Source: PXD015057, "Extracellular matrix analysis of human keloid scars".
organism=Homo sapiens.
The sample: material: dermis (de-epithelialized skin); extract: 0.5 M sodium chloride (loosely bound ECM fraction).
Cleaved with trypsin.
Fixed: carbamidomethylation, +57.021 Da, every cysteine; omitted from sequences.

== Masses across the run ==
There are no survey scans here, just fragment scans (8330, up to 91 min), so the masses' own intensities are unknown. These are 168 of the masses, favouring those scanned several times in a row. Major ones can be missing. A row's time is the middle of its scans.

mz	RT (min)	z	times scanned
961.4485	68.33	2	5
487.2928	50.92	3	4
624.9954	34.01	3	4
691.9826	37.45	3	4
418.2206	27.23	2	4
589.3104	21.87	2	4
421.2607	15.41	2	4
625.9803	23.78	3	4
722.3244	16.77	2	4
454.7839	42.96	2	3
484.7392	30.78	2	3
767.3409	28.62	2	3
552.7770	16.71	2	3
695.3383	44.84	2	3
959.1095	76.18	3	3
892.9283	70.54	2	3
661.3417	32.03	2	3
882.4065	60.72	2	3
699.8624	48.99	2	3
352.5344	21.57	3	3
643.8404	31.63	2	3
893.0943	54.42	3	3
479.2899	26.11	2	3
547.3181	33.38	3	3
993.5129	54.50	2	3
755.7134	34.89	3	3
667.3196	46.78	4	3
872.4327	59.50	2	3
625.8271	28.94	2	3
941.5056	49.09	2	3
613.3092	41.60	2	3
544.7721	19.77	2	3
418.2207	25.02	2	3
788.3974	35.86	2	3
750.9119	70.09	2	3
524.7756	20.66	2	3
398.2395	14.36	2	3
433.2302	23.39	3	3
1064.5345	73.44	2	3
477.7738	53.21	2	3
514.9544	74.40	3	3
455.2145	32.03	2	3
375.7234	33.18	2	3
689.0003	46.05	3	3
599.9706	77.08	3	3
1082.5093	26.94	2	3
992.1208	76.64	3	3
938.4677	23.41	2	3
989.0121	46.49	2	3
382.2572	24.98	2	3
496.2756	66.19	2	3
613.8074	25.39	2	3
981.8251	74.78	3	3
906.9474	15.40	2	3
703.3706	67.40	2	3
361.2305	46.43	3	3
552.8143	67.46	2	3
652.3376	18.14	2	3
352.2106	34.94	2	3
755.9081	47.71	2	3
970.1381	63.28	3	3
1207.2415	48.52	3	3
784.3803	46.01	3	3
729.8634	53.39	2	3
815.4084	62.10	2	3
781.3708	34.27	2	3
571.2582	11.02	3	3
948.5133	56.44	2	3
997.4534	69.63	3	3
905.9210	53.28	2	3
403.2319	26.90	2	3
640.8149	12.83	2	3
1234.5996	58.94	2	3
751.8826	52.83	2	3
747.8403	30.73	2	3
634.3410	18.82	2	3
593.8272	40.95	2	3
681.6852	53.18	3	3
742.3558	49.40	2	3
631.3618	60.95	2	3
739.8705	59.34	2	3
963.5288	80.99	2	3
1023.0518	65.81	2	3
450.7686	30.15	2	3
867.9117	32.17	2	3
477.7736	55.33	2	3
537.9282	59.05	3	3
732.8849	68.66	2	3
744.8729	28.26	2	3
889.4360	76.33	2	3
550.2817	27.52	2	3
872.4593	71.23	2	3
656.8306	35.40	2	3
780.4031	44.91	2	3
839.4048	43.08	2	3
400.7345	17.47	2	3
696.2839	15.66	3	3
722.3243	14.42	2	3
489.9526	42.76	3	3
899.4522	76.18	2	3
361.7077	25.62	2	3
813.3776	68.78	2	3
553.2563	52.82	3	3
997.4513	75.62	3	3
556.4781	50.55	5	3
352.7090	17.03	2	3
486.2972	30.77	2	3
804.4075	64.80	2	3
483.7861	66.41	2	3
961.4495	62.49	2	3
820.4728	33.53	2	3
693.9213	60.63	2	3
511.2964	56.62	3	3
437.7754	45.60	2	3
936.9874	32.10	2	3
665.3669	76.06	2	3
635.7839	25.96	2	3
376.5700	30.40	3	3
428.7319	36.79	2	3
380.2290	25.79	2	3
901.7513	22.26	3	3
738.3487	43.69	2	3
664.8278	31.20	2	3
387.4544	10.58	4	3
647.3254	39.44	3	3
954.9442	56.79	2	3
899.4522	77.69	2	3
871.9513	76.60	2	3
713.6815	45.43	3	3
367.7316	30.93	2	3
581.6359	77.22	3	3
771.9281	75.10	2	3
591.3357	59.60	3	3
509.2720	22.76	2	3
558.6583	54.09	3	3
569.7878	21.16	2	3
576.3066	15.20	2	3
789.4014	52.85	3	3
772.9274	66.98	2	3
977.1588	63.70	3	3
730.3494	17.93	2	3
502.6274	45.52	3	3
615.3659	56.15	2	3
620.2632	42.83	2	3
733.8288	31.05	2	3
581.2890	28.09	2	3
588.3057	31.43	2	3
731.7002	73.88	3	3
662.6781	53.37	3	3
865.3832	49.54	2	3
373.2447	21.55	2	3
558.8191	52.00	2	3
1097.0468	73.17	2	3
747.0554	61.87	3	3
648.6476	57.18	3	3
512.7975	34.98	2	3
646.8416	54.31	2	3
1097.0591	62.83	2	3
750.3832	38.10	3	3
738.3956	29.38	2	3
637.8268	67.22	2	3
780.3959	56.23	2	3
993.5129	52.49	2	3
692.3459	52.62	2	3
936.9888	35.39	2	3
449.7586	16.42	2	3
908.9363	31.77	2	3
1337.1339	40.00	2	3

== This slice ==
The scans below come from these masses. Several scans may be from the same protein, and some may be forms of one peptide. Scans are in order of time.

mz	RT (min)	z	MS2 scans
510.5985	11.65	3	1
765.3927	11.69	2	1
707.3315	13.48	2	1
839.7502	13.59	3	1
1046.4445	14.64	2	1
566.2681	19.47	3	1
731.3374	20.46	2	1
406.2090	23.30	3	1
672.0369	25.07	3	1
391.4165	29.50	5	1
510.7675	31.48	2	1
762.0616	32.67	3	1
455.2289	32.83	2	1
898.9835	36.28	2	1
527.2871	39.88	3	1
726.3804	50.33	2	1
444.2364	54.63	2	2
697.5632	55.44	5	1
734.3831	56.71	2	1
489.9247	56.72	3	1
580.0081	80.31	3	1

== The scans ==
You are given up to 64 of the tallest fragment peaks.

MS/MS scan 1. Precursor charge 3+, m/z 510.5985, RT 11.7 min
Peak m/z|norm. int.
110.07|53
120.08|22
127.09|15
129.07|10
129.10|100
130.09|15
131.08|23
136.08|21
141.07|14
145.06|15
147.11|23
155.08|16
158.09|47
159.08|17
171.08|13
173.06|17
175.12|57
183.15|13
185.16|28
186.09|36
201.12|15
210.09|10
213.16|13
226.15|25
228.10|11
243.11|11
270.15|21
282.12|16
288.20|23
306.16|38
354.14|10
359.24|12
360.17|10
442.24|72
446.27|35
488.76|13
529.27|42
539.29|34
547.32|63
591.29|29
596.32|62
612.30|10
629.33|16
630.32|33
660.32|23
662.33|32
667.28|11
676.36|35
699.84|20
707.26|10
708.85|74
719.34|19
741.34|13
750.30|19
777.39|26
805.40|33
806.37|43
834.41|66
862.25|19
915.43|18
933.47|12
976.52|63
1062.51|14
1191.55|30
Peptide call: IPKEEQEETSAIR - high
From: Protein transport protein Sec24D (SEC24D, O94855)
Fragment assignments: 158.09 = y1-NH3; 175.12 = y1; 183.15 = a2; 288.20 = y2; 359.24 = y3; 446.27 = y4; 547.32 = y5; 660.32 = y11^2; 676.36 = y6; 699.84 = y12-H2O^2; 708.85 = y12^2; 741.34 = internal PKEEQE; 933.47 = y8; 1062.51 = y9; 1191.55 = y10

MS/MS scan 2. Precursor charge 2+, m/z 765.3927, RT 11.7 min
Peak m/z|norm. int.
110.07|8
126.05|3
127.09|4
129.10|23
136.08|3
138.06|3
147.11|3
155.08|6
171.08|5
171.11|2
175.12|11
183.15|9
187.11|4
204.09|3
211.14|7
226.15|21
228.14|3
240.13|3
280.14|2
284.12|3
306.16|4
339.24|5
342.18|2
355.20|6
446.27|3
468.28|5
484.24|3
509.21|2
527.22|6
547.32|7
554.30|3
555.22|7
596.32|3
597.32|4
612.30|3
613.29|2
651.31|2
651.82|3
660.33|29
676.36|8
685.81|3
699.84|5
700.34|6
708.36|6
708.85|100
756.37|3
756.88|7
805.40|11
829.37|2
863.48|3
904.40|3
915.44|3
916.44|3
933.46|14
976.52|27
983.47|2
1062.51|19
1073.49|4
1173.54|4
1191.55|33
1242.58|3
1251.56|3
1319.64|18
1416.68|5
Same neutral mass as scan 1, at another charge and at about the same time. The peaks in common include scan 1's y4, y5, y6, y8, y9, y10, y11^2 and y12^2.
Peptide call: IPKEEQEETSAIR - high
From: Protein transport protein Sec24D (SEC24D, O94855)
Fragment assignments: 175.12 = y1; 183.15 = a2; 211.14 = b2; 226.15 = internal PK; 339.24 = b3; 355.20 = internal PKE; 446.27 = y4; 468.28 = b4; 484.24 = internal PKEE; 547.32 = y5; 597.32 = b5; 612.30 = internal PKEEQ; 613.29 = b11-NH3^2; 651.82 = y11-NH3^2; 660.33 = y11^2; 676.36 = y6; 699.84 = y12-H2O^2; 700.34 = y12-NH3^2; 708.36 = b6-NH3; 708.85 = y12^2; 756.88 = precursor-NH3^2; 805.40 = y7; 916.44 = y8-NH3; 933.46 = y8; 983.47 = b8; 1062.51 = y9; 1173.54 = y10-H2O; 1191.55 = y10; 1242.58 = b11; 1319.64 = y11; 1416.68 = y12

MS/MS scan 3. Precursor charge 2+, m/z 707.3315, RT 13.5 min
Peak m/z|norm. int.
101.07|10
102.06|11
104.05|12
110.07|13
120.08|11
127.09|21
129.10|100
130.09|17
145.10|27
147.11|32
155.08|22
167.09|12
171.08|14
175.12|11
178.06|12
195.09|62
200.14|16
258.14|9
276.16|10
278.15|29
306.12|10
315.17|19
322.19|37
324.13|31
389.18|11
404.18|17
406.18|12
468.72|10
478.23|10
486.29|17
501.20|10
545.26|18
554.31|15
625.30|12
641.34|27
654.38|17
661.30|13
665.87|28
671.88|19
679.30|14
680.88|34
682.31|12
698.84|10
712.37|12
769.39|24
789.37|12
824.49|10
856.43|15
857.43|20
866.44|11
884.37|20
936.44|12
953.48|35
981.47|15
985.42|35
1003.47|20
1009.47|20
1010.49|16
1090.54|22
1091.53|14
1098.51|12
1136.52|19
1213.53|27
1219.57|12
Peptide call: GHEHSIQFAEMK - high
From: Tenascin (TNC, P24821)
Fragment assignments: 101.07 = immonium Q; 102.06 = immonium E; 104.05 = immonium M; 110.07 = immonium H; 120.08 = immonium F; 129.10 = y1-H2O; 130.09 = y1-NH3; 147.11 = y1; 167.09 = a2; 195.09 = b2; 278.15 = y2; 306.12 = b3-H2O; 324.13 = b3; 389.18 = y3-H2O; 468.72 = b8^2; 478.23 = y4; 625.30 = y5; 661.30 = b6; 789.37 = b7; 866.44 = y7; 936.44 = b8; 953.48 = y8; 1090.54 = y9; 1136.52 = b10; 1219.57 = y10

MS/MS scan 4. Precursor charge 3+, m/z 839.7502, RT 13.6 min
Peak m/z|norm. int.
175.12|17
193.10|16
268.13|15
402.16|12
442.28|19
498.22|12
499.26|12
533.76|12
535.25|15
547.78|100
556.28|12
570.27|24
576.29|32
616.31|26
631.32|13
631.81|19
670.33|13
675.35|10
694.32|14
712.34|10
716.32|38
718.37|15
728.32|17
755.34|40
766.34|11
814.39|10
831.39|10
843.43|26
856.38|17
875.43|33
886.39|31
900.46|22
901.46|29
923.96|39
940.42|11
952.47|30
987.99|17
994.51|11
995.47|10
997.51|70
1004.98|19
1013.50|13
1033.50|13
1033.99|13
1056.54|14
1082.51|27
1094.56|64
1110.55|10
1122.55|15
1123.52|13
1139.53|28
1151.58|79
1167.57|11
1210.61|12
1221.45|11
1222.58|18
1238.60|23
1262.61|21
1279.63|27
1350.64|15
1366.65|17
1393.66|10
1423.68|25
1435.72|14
Peptide call: GETGAPGLKGENGLPGENGAPGPMGPR - fairly high
From: Collagen alpha-1(III) chain (COL3A1, P02461)
Fragment assignments: 175.12 = y1; 499.26 = b11^2; 556.28 = b12^2; 570.27 = y12^2; 675.35 = y14^2; 718.37 = b16^2; 831.39 = b18-NH3^2; 952.47 = b21^2; 994.51 = y21-NH3^2; 997.51 = b11; 1082.51 = y11; 1123.52 = b25^2; 1139.53 = y12; 1435.72 = b16

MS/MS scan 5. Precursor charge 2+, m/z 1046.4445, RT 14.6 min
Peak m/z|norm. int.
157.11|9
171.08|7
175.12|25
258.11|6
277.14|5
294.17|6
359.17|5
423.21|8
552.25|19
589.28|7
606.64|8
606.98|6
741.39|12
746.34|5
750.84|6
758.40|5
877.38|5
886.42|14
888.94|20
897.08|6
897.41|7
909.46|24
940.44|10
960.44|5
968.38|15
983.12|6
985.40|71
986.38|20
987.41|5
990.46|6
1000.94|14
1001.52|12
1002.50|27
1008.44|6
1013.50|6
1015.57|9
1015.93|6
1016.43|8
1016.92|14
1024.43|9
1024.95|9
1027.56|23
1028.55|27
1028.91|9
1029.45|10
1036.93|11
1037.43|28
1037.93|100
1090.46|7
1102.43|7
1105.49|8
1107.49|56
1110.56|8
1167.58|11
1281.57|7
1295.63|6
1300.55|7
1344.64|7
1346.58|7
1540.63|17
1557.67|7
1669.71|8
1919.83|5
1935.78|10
Peptide call: RHEEGHMLN[Deamidated]CTCFGQGR as its M+2 isotope - fairly high
From: Fibronectin (FN1, P02751)
Fragment assignments: 157.11 = y1-H2O; 175.12 = y1; 277.14 = b2-NH3; 294.17 = b2; 423.21 = b3; 552.25 = b4; 746.34 = b6; 877.38 = b7; 968.38 = y8-NH3; 985.40 = y8; 990.46 = b8; 1036.93 = precursor-NH3^2; 1037.43 = precursor-NH3^2 M+1; 1037.93 = precursor-NH3^2 M+2; 1105.49 = b9

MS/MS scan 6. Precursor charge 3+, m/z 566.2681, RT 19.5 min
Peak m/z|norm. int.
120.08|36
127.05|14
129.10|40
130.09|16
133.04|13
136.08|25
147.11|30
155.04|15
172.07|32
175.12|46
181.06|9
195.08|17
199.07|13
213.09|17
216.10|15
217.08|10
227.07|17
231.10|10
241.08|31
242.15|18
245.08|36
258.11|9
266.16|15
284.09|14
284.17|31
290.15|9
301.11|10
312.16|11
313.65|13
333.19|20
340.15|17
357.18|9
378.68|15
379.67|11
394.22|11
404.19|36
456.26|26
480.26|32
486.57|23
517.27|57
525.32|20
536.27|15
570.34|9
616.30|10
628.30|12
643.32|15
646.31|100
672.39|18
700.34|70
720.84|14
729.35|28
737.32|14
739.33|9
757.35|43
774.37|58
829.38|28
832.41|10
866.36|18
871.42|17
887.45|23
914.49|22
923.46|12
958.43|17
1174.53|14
Peptide call: unknown

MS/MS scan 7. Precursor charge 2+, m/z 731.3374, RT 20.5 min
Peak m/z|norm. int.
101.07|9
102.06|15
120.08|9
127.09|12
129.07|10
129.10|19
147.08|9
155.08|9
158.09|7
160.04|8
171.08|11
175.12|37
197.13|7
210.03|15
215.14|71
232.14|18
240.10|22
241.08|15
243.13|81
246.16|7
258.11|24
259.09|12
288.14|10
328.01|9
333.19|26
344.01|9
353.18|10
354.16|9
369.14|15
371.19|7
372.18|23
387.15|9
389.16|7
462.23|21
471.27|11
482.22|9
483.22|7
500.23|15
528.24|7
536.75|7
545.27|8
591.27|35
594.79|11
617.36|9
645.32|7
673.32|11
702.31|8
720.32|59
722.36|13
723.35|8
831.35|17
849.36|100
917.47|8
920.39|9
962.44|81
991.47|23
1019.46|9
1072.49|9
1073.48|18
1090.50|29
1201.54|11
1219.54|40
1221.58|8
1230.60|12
Peptide call: LEEQLGRMENGDA - fairly high
From: Coronin-1B (CORO1B, Q9BR76)
Fragment assignments: 101.07 = immonium Q; 102.06 = immonium E; 215.14 = a2; 240.10 = internal EQ-H2O; 243.13 = b2; 258.11 = internal EQ; 353.18 = internal EQL-H2O; 354.16 = b3-H2O; 371.19 = internal EQL; 372.18 = b3; 482.22 = b4-H2O; 483.22 = b4-NH3; 500.23 = b4; 536.75 = y10-H2O^2; 831.35 = y8-H2O; 849.36 = y8; 962.44 = y9; 1072.49 = y10-H2O; 1073.48 = y10-NH3; 1090.50 = y10; 1201.54 = y11-H2O; 1219.54 = y11

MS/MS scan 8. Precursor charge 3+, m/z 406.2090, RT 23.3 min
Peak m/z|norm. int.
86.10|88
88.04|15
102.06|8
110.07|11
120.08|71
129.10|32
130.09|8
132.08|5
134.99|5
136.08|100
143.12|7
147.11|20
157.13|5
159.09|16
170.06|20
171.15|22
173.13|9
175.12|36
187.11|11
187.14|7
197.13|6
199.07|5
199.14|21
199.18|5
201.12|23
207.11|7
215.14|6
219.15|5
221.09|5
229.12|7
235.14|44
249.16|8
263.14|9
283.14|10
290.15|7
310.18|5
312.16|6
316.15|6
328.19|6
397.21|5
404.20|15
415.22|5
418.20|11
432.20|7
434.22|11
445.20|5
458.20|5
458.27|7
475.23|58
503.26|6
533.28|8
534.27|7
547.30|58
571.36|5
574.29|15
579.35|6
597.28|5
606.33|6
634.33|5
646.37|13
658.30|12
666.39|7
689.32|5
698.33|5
Peptide call: VVESLDVGQDR - high
From: Collagen alpha-3(VI) chain (COL6A3, P12111)
Fragment assignments: 86.10 = immonium L/I; 88.04 = immonium D; 102.06 = immonium E; 171.15 = a2; 175.12 = y1; 199.14 = b2; 290.15 = y2; 310.18 = b3-H2O; 316.15 = internal VES; 328.19 = b3; 397.21 = b4-H2O; 415.22 = b4; 418.20 = y3; 458.20 = y4-NH3; 475.23 = y4; 574.29 = y5; 689.32 = y6

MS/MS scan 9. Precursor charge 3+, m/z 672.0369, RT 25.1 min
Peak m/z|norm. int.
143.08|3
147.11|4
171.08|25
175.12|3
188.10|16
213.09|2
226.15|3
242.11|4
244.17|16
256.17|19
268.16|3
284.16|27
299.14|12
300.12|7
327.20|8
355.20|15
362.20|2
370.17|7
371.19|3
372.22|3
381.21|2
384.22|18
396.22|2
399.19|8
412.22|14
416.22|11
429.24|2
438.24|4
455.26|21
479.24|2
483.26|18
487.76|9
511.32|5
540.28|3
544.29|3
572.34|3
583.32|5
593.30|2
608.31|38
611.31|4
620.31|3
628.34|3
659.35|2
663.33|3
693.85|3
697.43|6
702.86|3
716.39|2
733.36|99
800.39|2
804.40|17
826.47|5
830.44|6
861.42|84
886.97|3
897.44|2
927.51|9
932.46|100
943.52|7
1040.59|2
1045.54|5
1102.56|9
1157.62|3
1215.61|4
Peptide call: KLHINHNN[Deamidated]LTESVGPLPK as its M+2 isotope - medium / KLHINHN[Deamidated]NLTESVGPLPK as its M+2 isotope - very low
From: Lumican (LUM, P51884)
Fragment assignments for the first candidate: 147.11 = y1; 226.15 = y2-H2O; 244.17 = y2; 256.17 = y5^2; 372.22 = b6^2; 429.24 = b7^2; 455.26 = y9-H2O^2; 511.32 = y5; 697.43 = y7; 826.47 = y8; 927.51 = y9; 1040.59 = y10

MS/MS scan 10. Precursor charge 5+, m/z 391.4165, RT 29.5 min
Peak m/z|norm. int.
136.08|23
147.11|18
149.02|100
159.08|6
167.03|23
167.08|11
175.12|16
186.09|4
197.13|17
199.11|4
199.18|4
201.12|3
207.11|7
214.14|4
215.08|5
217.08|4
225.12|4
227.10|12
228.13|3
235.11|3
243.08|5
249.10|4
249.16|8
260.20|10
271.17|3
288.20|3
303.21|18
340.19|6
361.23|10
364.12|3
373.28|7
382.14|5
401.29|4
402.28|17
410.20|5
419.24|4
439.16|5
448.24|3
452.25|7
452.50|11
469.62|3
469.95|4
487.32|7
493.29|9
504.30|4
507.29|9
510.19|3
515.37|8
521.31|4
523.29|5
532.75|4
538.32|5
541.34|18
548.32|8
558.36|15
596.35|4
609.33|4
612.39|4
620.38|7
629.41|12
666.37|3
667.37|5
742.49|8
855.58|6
Peptide call: FDEHQSKPEILNLVKR - high
From: Collagen alpha-3(VI) chain (COL6A3, P12111)
Fragment assignments: 175.12 = y1; 235.11 = a2; 303.21 = y2; 340.19 = internal PEI; 361.23 = y9^3; 364.12 = internal DEH-H2O; 382.14 = internal DEH; 402.28 = y3; 510.19 = internal DEHQ; 515.37 = y4; 521.31 = y13^3; 541.34 = y9^2; 612.39 = y5-NH3; 629.41 = y5; 742.49 = y6; 855.58 = y7

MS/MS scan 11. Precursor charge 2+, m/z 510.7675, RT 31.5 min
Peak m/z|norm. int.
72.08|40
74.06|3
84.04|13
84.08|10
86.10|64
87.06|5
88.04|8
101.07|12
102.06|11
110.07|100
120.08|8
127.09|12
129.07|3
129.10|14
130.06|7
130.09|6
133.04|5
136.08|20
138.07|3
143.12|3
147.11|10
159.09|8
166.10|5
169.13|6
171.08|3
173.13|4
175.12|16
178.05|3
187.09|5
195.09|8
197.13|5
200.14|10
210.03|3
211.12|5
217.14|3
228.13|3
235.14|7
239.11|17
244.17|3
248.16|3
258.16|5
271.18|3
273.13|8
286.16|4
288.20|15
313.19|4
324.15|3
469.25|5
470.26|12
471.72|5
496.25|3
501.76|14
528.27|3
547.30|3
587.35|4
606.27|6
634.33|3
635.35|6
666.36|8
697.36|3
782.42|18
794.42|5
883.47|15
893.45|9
Peptide call: HTFAFELR - high
From: Mast cell carboxypeptidase A (CPA3, P15088)
Fragment assignments: 74.06 = immonium T; 84.04 = immonium E-H2O; 86.10 = immonium L/I; 102.06 = immonium E; 110.07 = immonium H; 120.08 = immonium F; 175.12 = y1; 211.12 = a2; 239.11 = b2; 271.18 = y2-NH3; 288.20 = y2; 501.76 = precursor-H2O^2; 635.35 = y5; 782.42 = y6; 883.47 = y7

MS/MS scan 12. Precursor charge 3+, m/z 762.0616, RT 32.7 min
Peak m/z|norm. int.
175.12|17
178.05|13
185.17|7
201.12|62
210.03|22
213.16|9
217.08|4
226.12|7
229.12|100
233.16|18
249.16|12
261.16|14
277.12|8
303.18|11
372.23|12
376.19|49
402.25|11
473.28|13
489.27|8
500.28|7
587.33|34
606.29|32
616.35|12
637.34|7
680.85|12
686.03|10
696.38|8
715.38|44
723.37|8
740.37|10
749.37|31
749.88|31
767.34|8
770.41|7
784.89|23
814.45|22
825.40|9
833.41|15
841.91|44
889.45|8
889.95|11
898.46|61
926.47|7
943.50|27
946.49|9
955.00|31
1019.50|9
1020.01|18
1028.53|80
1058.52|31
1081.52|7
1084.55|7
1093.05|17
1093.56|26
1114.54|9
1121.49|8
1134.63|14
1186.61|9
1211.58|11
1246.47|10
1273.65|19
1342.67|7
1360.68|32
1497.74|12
Peptide call: VEFLLNAHSSKDEVQNAVQR - high
From: Collagen alpha-3(VI) chain (COL6A3, P12111)
Fragment assignments: 175.12 = y1; 201.12 = a2; 229.12 = b2; 233.16 = internal FL-CO; 261.16 = internal FL; 277.12 = internal EF; 303.18 = y2; 376.19 = b3; 402.25 = y3; 473.28 = y4; 489.27 = b4; 587.33 = y5; 637.34 = y11^2; 680.85 = y12^2; 686.03 = y18^3; 715.38 = y6; 740.37 = y13-H2O^2; 749.37 = y13^2; 749.88 = y13^2 M+1; 770.41 = b7-NH3; 784.89 = y14^2; 814.45 = y7; 841.91 = y15^2; 889.45 = y16-H2O^2; 889.95 = y16-NH3^2; 898.46 = y16^2; 926.47 = y8-NH3; 943.50 = y8; 946.49 = y17-NH3^2; 955.00 = y17^2; 1020.01 = y18-NH3^2; 1028.53 = y18^2; 1058.52 = y9; 1084.55 = y19-NH3^2; 1093.05 = y19^2; 1093.56 = y19^2 M+1; 1186.61 = y10; 1273.65 = y11; 1342.67 = y12-H2O; 1360.68 = y12; 1497.74 = y13

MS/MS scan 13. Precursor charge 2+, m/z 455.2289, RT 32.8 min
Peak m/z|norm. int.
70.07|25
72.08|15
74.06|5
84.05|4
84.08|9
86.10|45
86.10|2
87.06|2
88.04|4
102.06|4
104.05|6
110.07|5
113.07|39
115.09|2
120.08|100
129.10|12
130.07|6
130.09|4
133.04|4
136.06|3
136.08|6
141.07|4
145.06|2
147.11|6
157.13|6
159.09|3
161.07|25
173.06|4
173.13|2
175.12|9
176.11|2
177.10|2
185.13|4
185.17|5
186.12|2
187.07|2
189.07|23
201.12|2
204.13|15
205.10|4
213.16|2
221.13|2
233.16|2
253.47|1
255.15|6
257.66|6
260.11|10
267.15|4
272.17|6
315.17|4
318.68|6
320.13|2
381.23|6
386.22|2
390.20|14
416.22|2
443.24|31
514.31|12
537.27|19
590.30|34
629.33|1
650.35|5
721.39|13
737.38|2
Peptide call: GMALFGEGK - high
From: Apolipoprotein B-100 (APOB, P04114)
Fragment assignments: 84.05 = immonium E-H2O; 84.08 = immonium K-NH3; 86.10 = immonium L/I; 102.06 = immonium E; 104.05 = immonium M; 120.08 = immonium F; 129.10 = y1-H2O; 130.09 = y1-NH3; 147.11 = y1; 157.13 = internal AL-CO; 161.07 = a2; 177.10 = internal FG-CO; 185.13 = internal AL; 186.12 = y2-H2O; 187.07 = internal GE; 189.07 = b2; 204.13 = y2; 205.10 = internal FG; 260.11 = b3; 315.17 = y3-H2O; 390.20 = y4; 537.27 = y5; 650.35 = y6; 721.39 = y7
Probable second peptide in the scan: DGFFGNPR [z=2] - 173.06 = b2; 175.12 = y1; 272.17 = y2; 320.13 = b3; 443.24 = y4; 590.30 = y5; 737.38 = y6

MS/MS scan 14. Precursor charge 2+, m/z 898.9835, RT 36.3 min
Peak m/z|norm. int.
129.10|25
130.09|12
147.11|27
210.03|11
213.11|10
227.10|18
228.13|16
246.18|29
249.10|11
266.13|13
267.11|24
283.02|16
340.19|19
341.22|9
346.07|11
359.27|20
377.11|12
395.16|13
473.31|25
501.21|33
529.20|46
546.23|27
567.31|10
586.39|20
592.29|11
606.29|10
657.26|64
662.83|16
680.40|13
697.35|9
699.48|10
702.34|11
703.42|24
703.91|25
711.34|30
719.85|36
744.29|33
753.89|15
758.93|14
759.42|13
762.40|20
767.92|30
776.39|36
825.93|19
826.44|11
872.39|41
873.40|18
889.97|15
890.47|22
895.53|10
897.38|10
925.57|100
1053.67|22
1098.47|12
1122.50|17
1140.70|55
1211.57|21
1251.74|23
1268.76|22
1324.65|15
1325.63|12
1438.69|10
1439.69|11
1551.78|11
Compared with scan 10, this peptide measures about 156.09 Da lighter. Shifted by that mass: that scan's y3 to 246.18 (y2 here), y5 to 473.31 (y4 here), y6 to 586.39 (y5 here), y7 to 699.48 (y6 here).
Peptide call: FDEHQSKPEILNLVK - high
From: Collagen alpha-3(VI) chain (COL6A3, P12111)
Fragment assignments: 129.10 = y1-H2O; 130.09 = y1-NH3; 147.11 = y1; 227.10 = internal PE; 228.13 = internal LN; 246.18 = y2; 249.10 = internal EH-H2O; 266.13 = internal HQ; 267.11 = internal EH; 340.19 = internal PEI; 341.22 = internal ILN; 359.27 = y3; 395.16 = internal EHQ; 473.31 = y4; 501.21 = a4; 529.20 = b4; 567.31 = internal PEILN; 586.39 = y5; 606.29 = b10^2; 657.26 = b5; 662.83 = b11^2; 680.40 = internal PEILNL; 699.48 = y6; 703.42 = y12^2; 703.91 = y12^2 M+1; 711.34 = b12-NH3^2; 719.85 = b12^2; 744.29 = b6; 758.93 = y13-H2O^2; 759.42 = y13-NH3^2; 776.39 = b13^2; 825.93 = b14^2; 872.39 = b7; 889.97 = precursor-H2O^2; 890.47 = precursor-NH3^2; 925.57 = y8; 1053.67 = y9; 1140.70 = y10; 1211.57 = b10; 1251.74 = y11-NH3; 1268.76 = y11; 1324.65 = b11; 1438.69 = b12; 1439.69 = b12 M+1; 1551.78 = b13

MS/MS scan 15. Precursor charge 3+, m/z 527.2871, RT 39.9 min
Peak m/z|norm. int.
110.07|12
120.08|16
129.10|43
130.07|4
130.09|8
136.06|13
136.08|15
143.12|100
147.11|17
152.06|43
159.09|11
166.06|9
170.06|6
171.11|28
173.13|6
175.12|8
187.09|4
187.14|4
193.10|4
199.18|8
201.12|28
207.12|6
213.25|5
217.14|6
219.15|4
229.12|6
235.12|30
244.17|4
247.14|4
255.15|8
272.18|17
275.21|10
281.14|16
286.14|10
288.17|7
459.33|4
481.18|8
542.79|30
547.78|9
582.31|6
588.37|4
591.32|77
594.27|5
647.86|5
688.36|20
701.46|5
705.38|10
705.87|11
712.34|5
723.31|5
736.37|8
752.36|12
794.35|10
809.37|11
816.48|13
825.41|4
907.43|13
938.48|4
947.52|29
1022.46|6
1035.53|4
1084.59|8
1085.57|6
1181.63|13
Peptide call: AVDIPHMDIEALKK - high
From: Large ribosomal subunit protein uL1 (RPL10A, P62906)
Fragment assignments: 110.07 = immonium H; 129.10 = y1-H2O; 130.09 = y1-NH3; 143.12 = a2; 147.11 = y1; 171.11 = b2; 201.12 = internal DI-CO; 207.12 = internal PH-CO; 229.12 = internal DI; 235.12 = internal PH; 275.21 = y2; 286.14 = b3; 459.33 = y4; 481.18 = internal PHMD; 542.79 = y9^2; 582.31 = y10-H2O^2; 588.37 = y5; 591.32 = y10^2; 594.27 = internal PHMDI; 647.86 = y11^2; 701.46 = y6; 705.38 = y12^2; 705.87 = y12^2 M+1; 723.31 = internal PHMDIE; 816.48 = y7; 947.52 = y8; 1084.59 = y9; 1181.63 = y10

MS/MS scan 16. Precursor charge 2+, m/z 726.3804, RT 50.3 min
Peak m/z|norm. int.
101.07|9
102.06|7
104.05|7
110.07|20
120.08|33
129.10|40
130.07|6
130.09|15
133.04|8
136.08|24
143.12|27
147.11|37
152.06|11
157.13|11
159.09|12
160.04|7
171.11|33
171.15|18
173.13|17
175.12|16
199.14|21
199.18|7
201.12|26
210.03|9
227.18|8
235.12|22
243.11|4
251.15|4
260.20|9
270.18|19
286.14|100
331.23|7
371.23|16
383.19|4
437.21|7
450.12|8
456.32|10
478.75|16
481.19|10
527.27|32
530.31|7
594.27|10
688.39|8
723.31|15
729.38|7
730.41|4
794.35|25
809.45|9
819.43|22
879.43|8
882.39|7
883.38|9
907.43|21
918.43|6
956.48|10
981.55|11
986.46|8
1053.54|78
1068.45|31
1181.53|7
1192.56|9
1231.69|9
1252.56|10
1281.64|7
Relative to scan 15, the neutral mass is about 128.09 Da lighter. The peaks in common include scan 15's b2, b3 and y1. Moved by the same mass, divided by the ion's charge: scan 15's y4 to 331.23 (y3 here), y7 to 688.39 (y6 here), y8 to 819.43 (y7 here), y9 to 956.48 (y8 here), y9^2 to 478.75 (y8^2 here).
Peptide call: AVDIPHMDIEALK - high
From: Large ribosomal subunit protein uL1 (RPL10A, P62906)
Fragment assignments: 102.06 = immonium E; 104.05 = immonium M; 110.07 = immonium H; 129.10 = y1-H2O; 130.09 = y1-NH3; 143.12 = a2; 147.11 = y1; 171.11 = b2; 235.12 = internal PH; 260.20 = y2; 286.14 = b3; 331.23 = y3; 478.75 = y8^2; 481.19 = internal PHMD; 527.27 = y9^2; 594.27 = internal PHMDI; 688.39 = y6; 723.31 = internal PHMDIE; 819.43 = y7; 956.48 = y8; 1053.54 = y9; 1192.56 = b11; 1281.64 = y11

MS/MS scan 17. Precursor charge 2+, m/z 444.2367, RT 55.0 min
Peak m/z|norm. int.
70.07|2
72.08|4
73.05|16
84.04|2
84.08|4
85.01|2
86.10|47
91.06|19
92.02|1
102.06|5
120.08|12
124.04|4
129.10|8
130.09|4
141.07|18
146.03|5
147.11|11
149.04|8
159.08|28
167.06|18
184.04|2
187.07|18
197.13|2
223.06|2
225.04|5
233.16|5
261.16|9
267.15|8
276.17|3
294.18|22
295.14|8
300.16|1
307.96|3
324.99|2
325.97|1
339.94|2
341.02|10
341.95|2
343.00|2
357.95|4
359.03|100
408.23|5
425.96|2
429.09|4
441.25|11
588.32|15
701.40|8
Peptide call: GEIFFFK - high
From: 72 kDa type IV collagenase (MMP2, P08253) (or a close relative)
Fragment assignments: 84.04 = immonium E-H2O; 84.08 = immonium K-NH3; 86.10 = immonium L/I; 102.06 = immonium E; 120.08 = immonium F; 129.10 = y1-H2O; 130.09 = y1-NH3; 147.11 = y1; 159.08 = a2; 187.07 = b2; 276.17 = y2-H2O; 294.18 = y2; 300.16 = b3; 408.23 = internal IFF; 441.25 = y3; 588.32 = y4; 701.40 = y5

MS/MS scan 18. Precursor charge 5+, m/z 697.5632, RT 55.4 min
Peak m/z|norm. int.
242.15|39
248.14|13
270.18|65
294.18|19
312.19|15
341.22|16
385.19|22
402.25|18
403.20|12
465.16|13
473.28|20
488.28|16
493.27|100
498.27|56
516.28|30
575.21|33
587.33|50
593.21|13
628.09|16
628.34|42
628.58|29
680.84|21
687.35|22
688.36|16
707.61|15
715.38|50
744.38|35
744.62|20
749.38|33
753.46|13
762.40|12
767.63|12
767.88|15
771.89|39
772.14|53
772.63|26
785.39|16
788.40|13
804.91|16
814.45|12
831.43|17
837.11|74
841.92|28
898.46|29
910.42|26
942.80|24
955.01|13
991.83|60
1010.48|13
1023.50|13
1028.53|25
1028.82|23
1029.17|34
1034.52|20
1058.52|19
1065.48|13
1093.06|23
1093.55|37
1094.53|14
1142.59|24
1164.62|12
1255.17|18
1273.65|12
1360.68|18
Against scan 12, the neutral mass is about 1199.62 Da heavier. The peaks in common include that scan's y12, y12^2, y13^2, y15^2, y16^2, y17^2, y18^2 and y19^2.
Peptide call: VAVIQFSDDPKVEFLLNAHSSKDEVQNAVQR - high
From: Collagen alpha-3(VI) chain (COL6A3, P12111)
Fragment assignments: 242.15 = internal IQ; 270.18 = b3; 341.22 = internal VIQ; 402.25 = y3; 465.16 = internal FSDD; 473.28 = y4; 488.28 = internal VIQF; 587.33 = y5; 628.34 = y11-H2O^2; 680.84 = y12^2; 715.38 = y6; 749.38 = y13^2; 788.40 = b14^2; 814.45 = y7; 837.11 = y22^3; 841.92 = y15^2; 898.46 = y16^2; 942.80 = y25^3; 955.01 = y17^2; 991.83 = y26^3; 1028.53 = y18^2; 1034.52 = y27^3; 1058.52 = y9; 1093.06 = y19^2; 1142.59 = y20^2; 1255.17 = y22^2; 1273.65 = y11; 1360.68 = y12

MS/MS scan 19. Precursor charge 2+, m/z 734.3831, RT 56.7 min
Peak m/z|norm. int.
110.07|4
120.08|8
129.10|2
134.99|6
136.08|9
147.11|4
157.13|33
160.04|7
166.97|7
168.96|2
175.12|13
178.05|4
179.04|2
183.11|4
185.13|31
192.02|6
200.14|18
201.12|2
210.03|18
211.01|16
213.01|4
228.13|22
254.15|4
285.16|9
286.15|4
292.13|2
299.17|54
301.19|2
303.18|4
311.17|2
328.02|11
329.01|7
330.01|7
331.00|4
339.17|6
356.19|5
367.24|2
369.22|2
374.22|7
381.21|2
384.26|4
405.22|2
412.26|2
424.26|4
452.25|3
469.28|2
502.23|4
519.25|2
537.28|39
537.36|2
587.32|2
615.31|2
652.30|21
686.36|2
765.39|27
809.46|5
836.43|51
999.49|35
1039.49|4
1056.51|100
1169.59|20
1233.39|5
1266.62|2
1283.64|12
Peptide call: ALNLGYALDYAQR - high
From: Collagen alpha-3(VI) chain (COL6A3, P12111)
Fragment assignments: 136.08 = immonium Y; 157.13 = a2; 175.12 = y1; 185.13 = b2; 200.14 = internal LN-CO; 228.13 = internal LN; 285.16 = internal NLG; 286.15 = y2-NH3; 292.13 = internal GYA; 299.17 = b3; 303.18 = y2; 374.22 = y3; 384.26 = a4; 412.26 = b4; 452.25 = b5-NH3; 469.28 = b5; 537.28 = y4; 615.31 = b6-NH3; 652.30 = y5; 686.36 = b7-NH3; 765.39 = y6; 836.43 = y7; 999.49 = y8; 1039.49 = y9-NH3; 1056.51 = y9; 1169.59 = y10; 1266.62 = y11-NH3; 1283.64 = y11

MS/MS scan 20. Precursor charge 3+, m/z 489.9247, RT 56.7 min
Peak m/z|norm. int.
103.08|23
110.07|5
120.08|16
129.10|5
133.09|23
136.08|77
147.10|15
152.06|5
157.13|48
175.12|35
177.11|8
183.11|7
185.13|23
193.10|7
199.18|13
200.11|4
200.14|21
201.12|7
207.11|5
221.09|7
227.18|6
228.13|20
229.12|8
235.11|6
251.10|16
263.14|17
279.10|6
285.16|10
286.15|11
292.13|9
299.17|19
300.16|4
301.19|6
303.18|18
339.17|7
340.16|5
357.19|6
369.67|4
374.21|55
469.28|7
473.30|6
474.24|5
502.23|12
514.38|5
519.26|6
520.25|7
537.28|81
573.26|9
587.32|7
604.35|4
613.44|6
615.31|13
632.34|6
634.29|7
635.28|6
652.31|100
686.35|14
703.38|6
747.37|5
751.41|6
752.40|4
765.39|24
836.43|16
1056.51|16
Same neutral mass as scan 19, in a different charge state and at about the same time. Recurring here: that scan's y1, y2, y3, y4, y5, y6, y7 and y9.
Peptide call: ALNLGYALDYAQR - high
From: Collagen alpha-3(VI) chain (COL6A3, P12111)
Fragment assignments: 136.08 = immonium Y; 157.13 = a2; 175.12 = y1; 185.13 = b2; 193.10 = internal GY-CO; 200.14 = internal LN-CO; 201.12 = internal LD-CO; 207.11 = internal YA-CO; 221.09 = internal GY; 228.13 = internal LN; 229.12 = internal LD; 235.11 = internal YA; 251.10 = internal DY-CO; 279.10 = internal DY; 285.16 = internal NLG; 286.15 = y2-NH3; 292.13 = internal GYA; 299.17 = b3; 300.16 = internal ALD; 303.18 = y2; 357.19 = y3-NH3; 374.21 = y3; 469.28 = b5; 520.25 = y4-NH3; 537.28 = y4; 604.35 = a6; 615.31 = b6-NH3; 632.34 = b6; 634.29 = y5-H2O; 635.28 = y5-NH3; 652.31 = y5; 686.35 = b7-NH3; 703.38 = b7; 747.37 = y6-H2O; 765.39 = y6; 836.43 = y7; 1056.51 = y9

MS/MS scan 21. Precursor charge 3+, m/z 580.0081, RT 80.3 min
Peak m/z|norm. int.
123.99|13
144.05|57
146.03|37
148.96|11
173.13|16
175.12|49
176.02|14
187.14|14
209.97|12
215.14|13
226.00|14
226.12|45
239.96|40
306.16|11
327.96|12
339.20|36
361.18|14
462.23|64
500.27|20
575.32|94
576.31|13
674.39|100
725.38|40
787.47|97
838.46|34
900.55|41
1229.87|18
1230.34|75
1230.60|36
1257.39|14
Peptide call: ITEGVPQLLIVLTADR - high
From: Collagen alpha-3(VI) chain (COL6A3, P12111)
Fragment assignments: 175.12 = y1; 187.14 = a2; 215.14 = b2; 226.12 = internal PQ; 339.20 = internal PQL; 361.18 = y3; 462.23 = y4; 500.27 = b5; 575.32 = y5; 674.39 = y6; 725.38 = b7; 787.47 = y7; 838.46 = b8; 900.55 = y8

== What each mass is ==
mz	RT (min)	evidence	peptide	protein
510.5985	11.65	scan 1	IPKEEQEETSAIR	SEC24D
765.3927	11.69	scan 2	IPKEEQEETSAIR	SEC24D
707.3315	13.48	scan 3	GHEHSIQFAEMK	TNC
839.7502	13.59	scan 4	GETGAPGLKGENGLPGENGAPGPMGPR	COL3A1
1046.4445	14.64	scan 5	RHEEGHMLN[Deamidated]CTCFGQGR as its M+2 isotope	FN1
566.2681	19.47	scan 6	no label	-
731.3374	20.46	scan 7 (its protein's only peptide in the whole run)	LEEQLGRMENGDA	CORO1B (rests on one peptide)
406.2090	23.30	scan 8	VVESLDVGQDR	COL6A3
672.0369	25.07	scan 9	KLHINHNN[Deamidated]LTESVGPLPK as its M+2 isotope (uncertain)	LUM
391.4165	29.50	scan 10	FDEHQSKPEILNLVKR	COL6A3
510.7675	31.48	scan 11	HTFAFELR	CPA3
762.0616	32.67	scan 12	VEFLLNAHSSKDEVQNAVQR	COL6A3
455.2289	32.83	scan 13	GMALFGEGK	APOB
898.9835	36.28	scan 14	FDEHQSKPEILNLVK	COL6A3
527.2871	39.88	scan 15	AVDIPHMDIEALKK	RPL10A
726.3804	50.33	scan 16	AVDIPHMDIEALK	RPL10A
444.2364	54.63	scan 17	GEIFFFK	MMP2 (or a close relative)
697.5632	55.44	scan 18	VAVIQFSDDPKVEFLLNAHSSKDEVQNAVQR	COL6A3
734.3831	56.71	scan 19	ALNLGYALDYAQR	COL6A3
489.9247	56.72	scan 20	ALNLGYALDYAQR	COL6A3
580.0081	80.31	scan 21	ITEGVPQLLIVLTADR	COL6A3

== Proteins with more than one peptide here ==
- Scans 8, 10, 12, 14, 18, 19, 20 and 21: 7 peptides of Collagen alpha-3(VI) chain (COL6A3, P12111). These scans cover residues 890-905, 913-925, 1054-1064, 1128-1143 and 1271-1301 of its 3177 residues.
- Scans 15 and 16: 2 peptides of Large ribosomal subunit protein uL1 (RPL10A, P62906). These scans cover residues 79-92 of its 217 residues.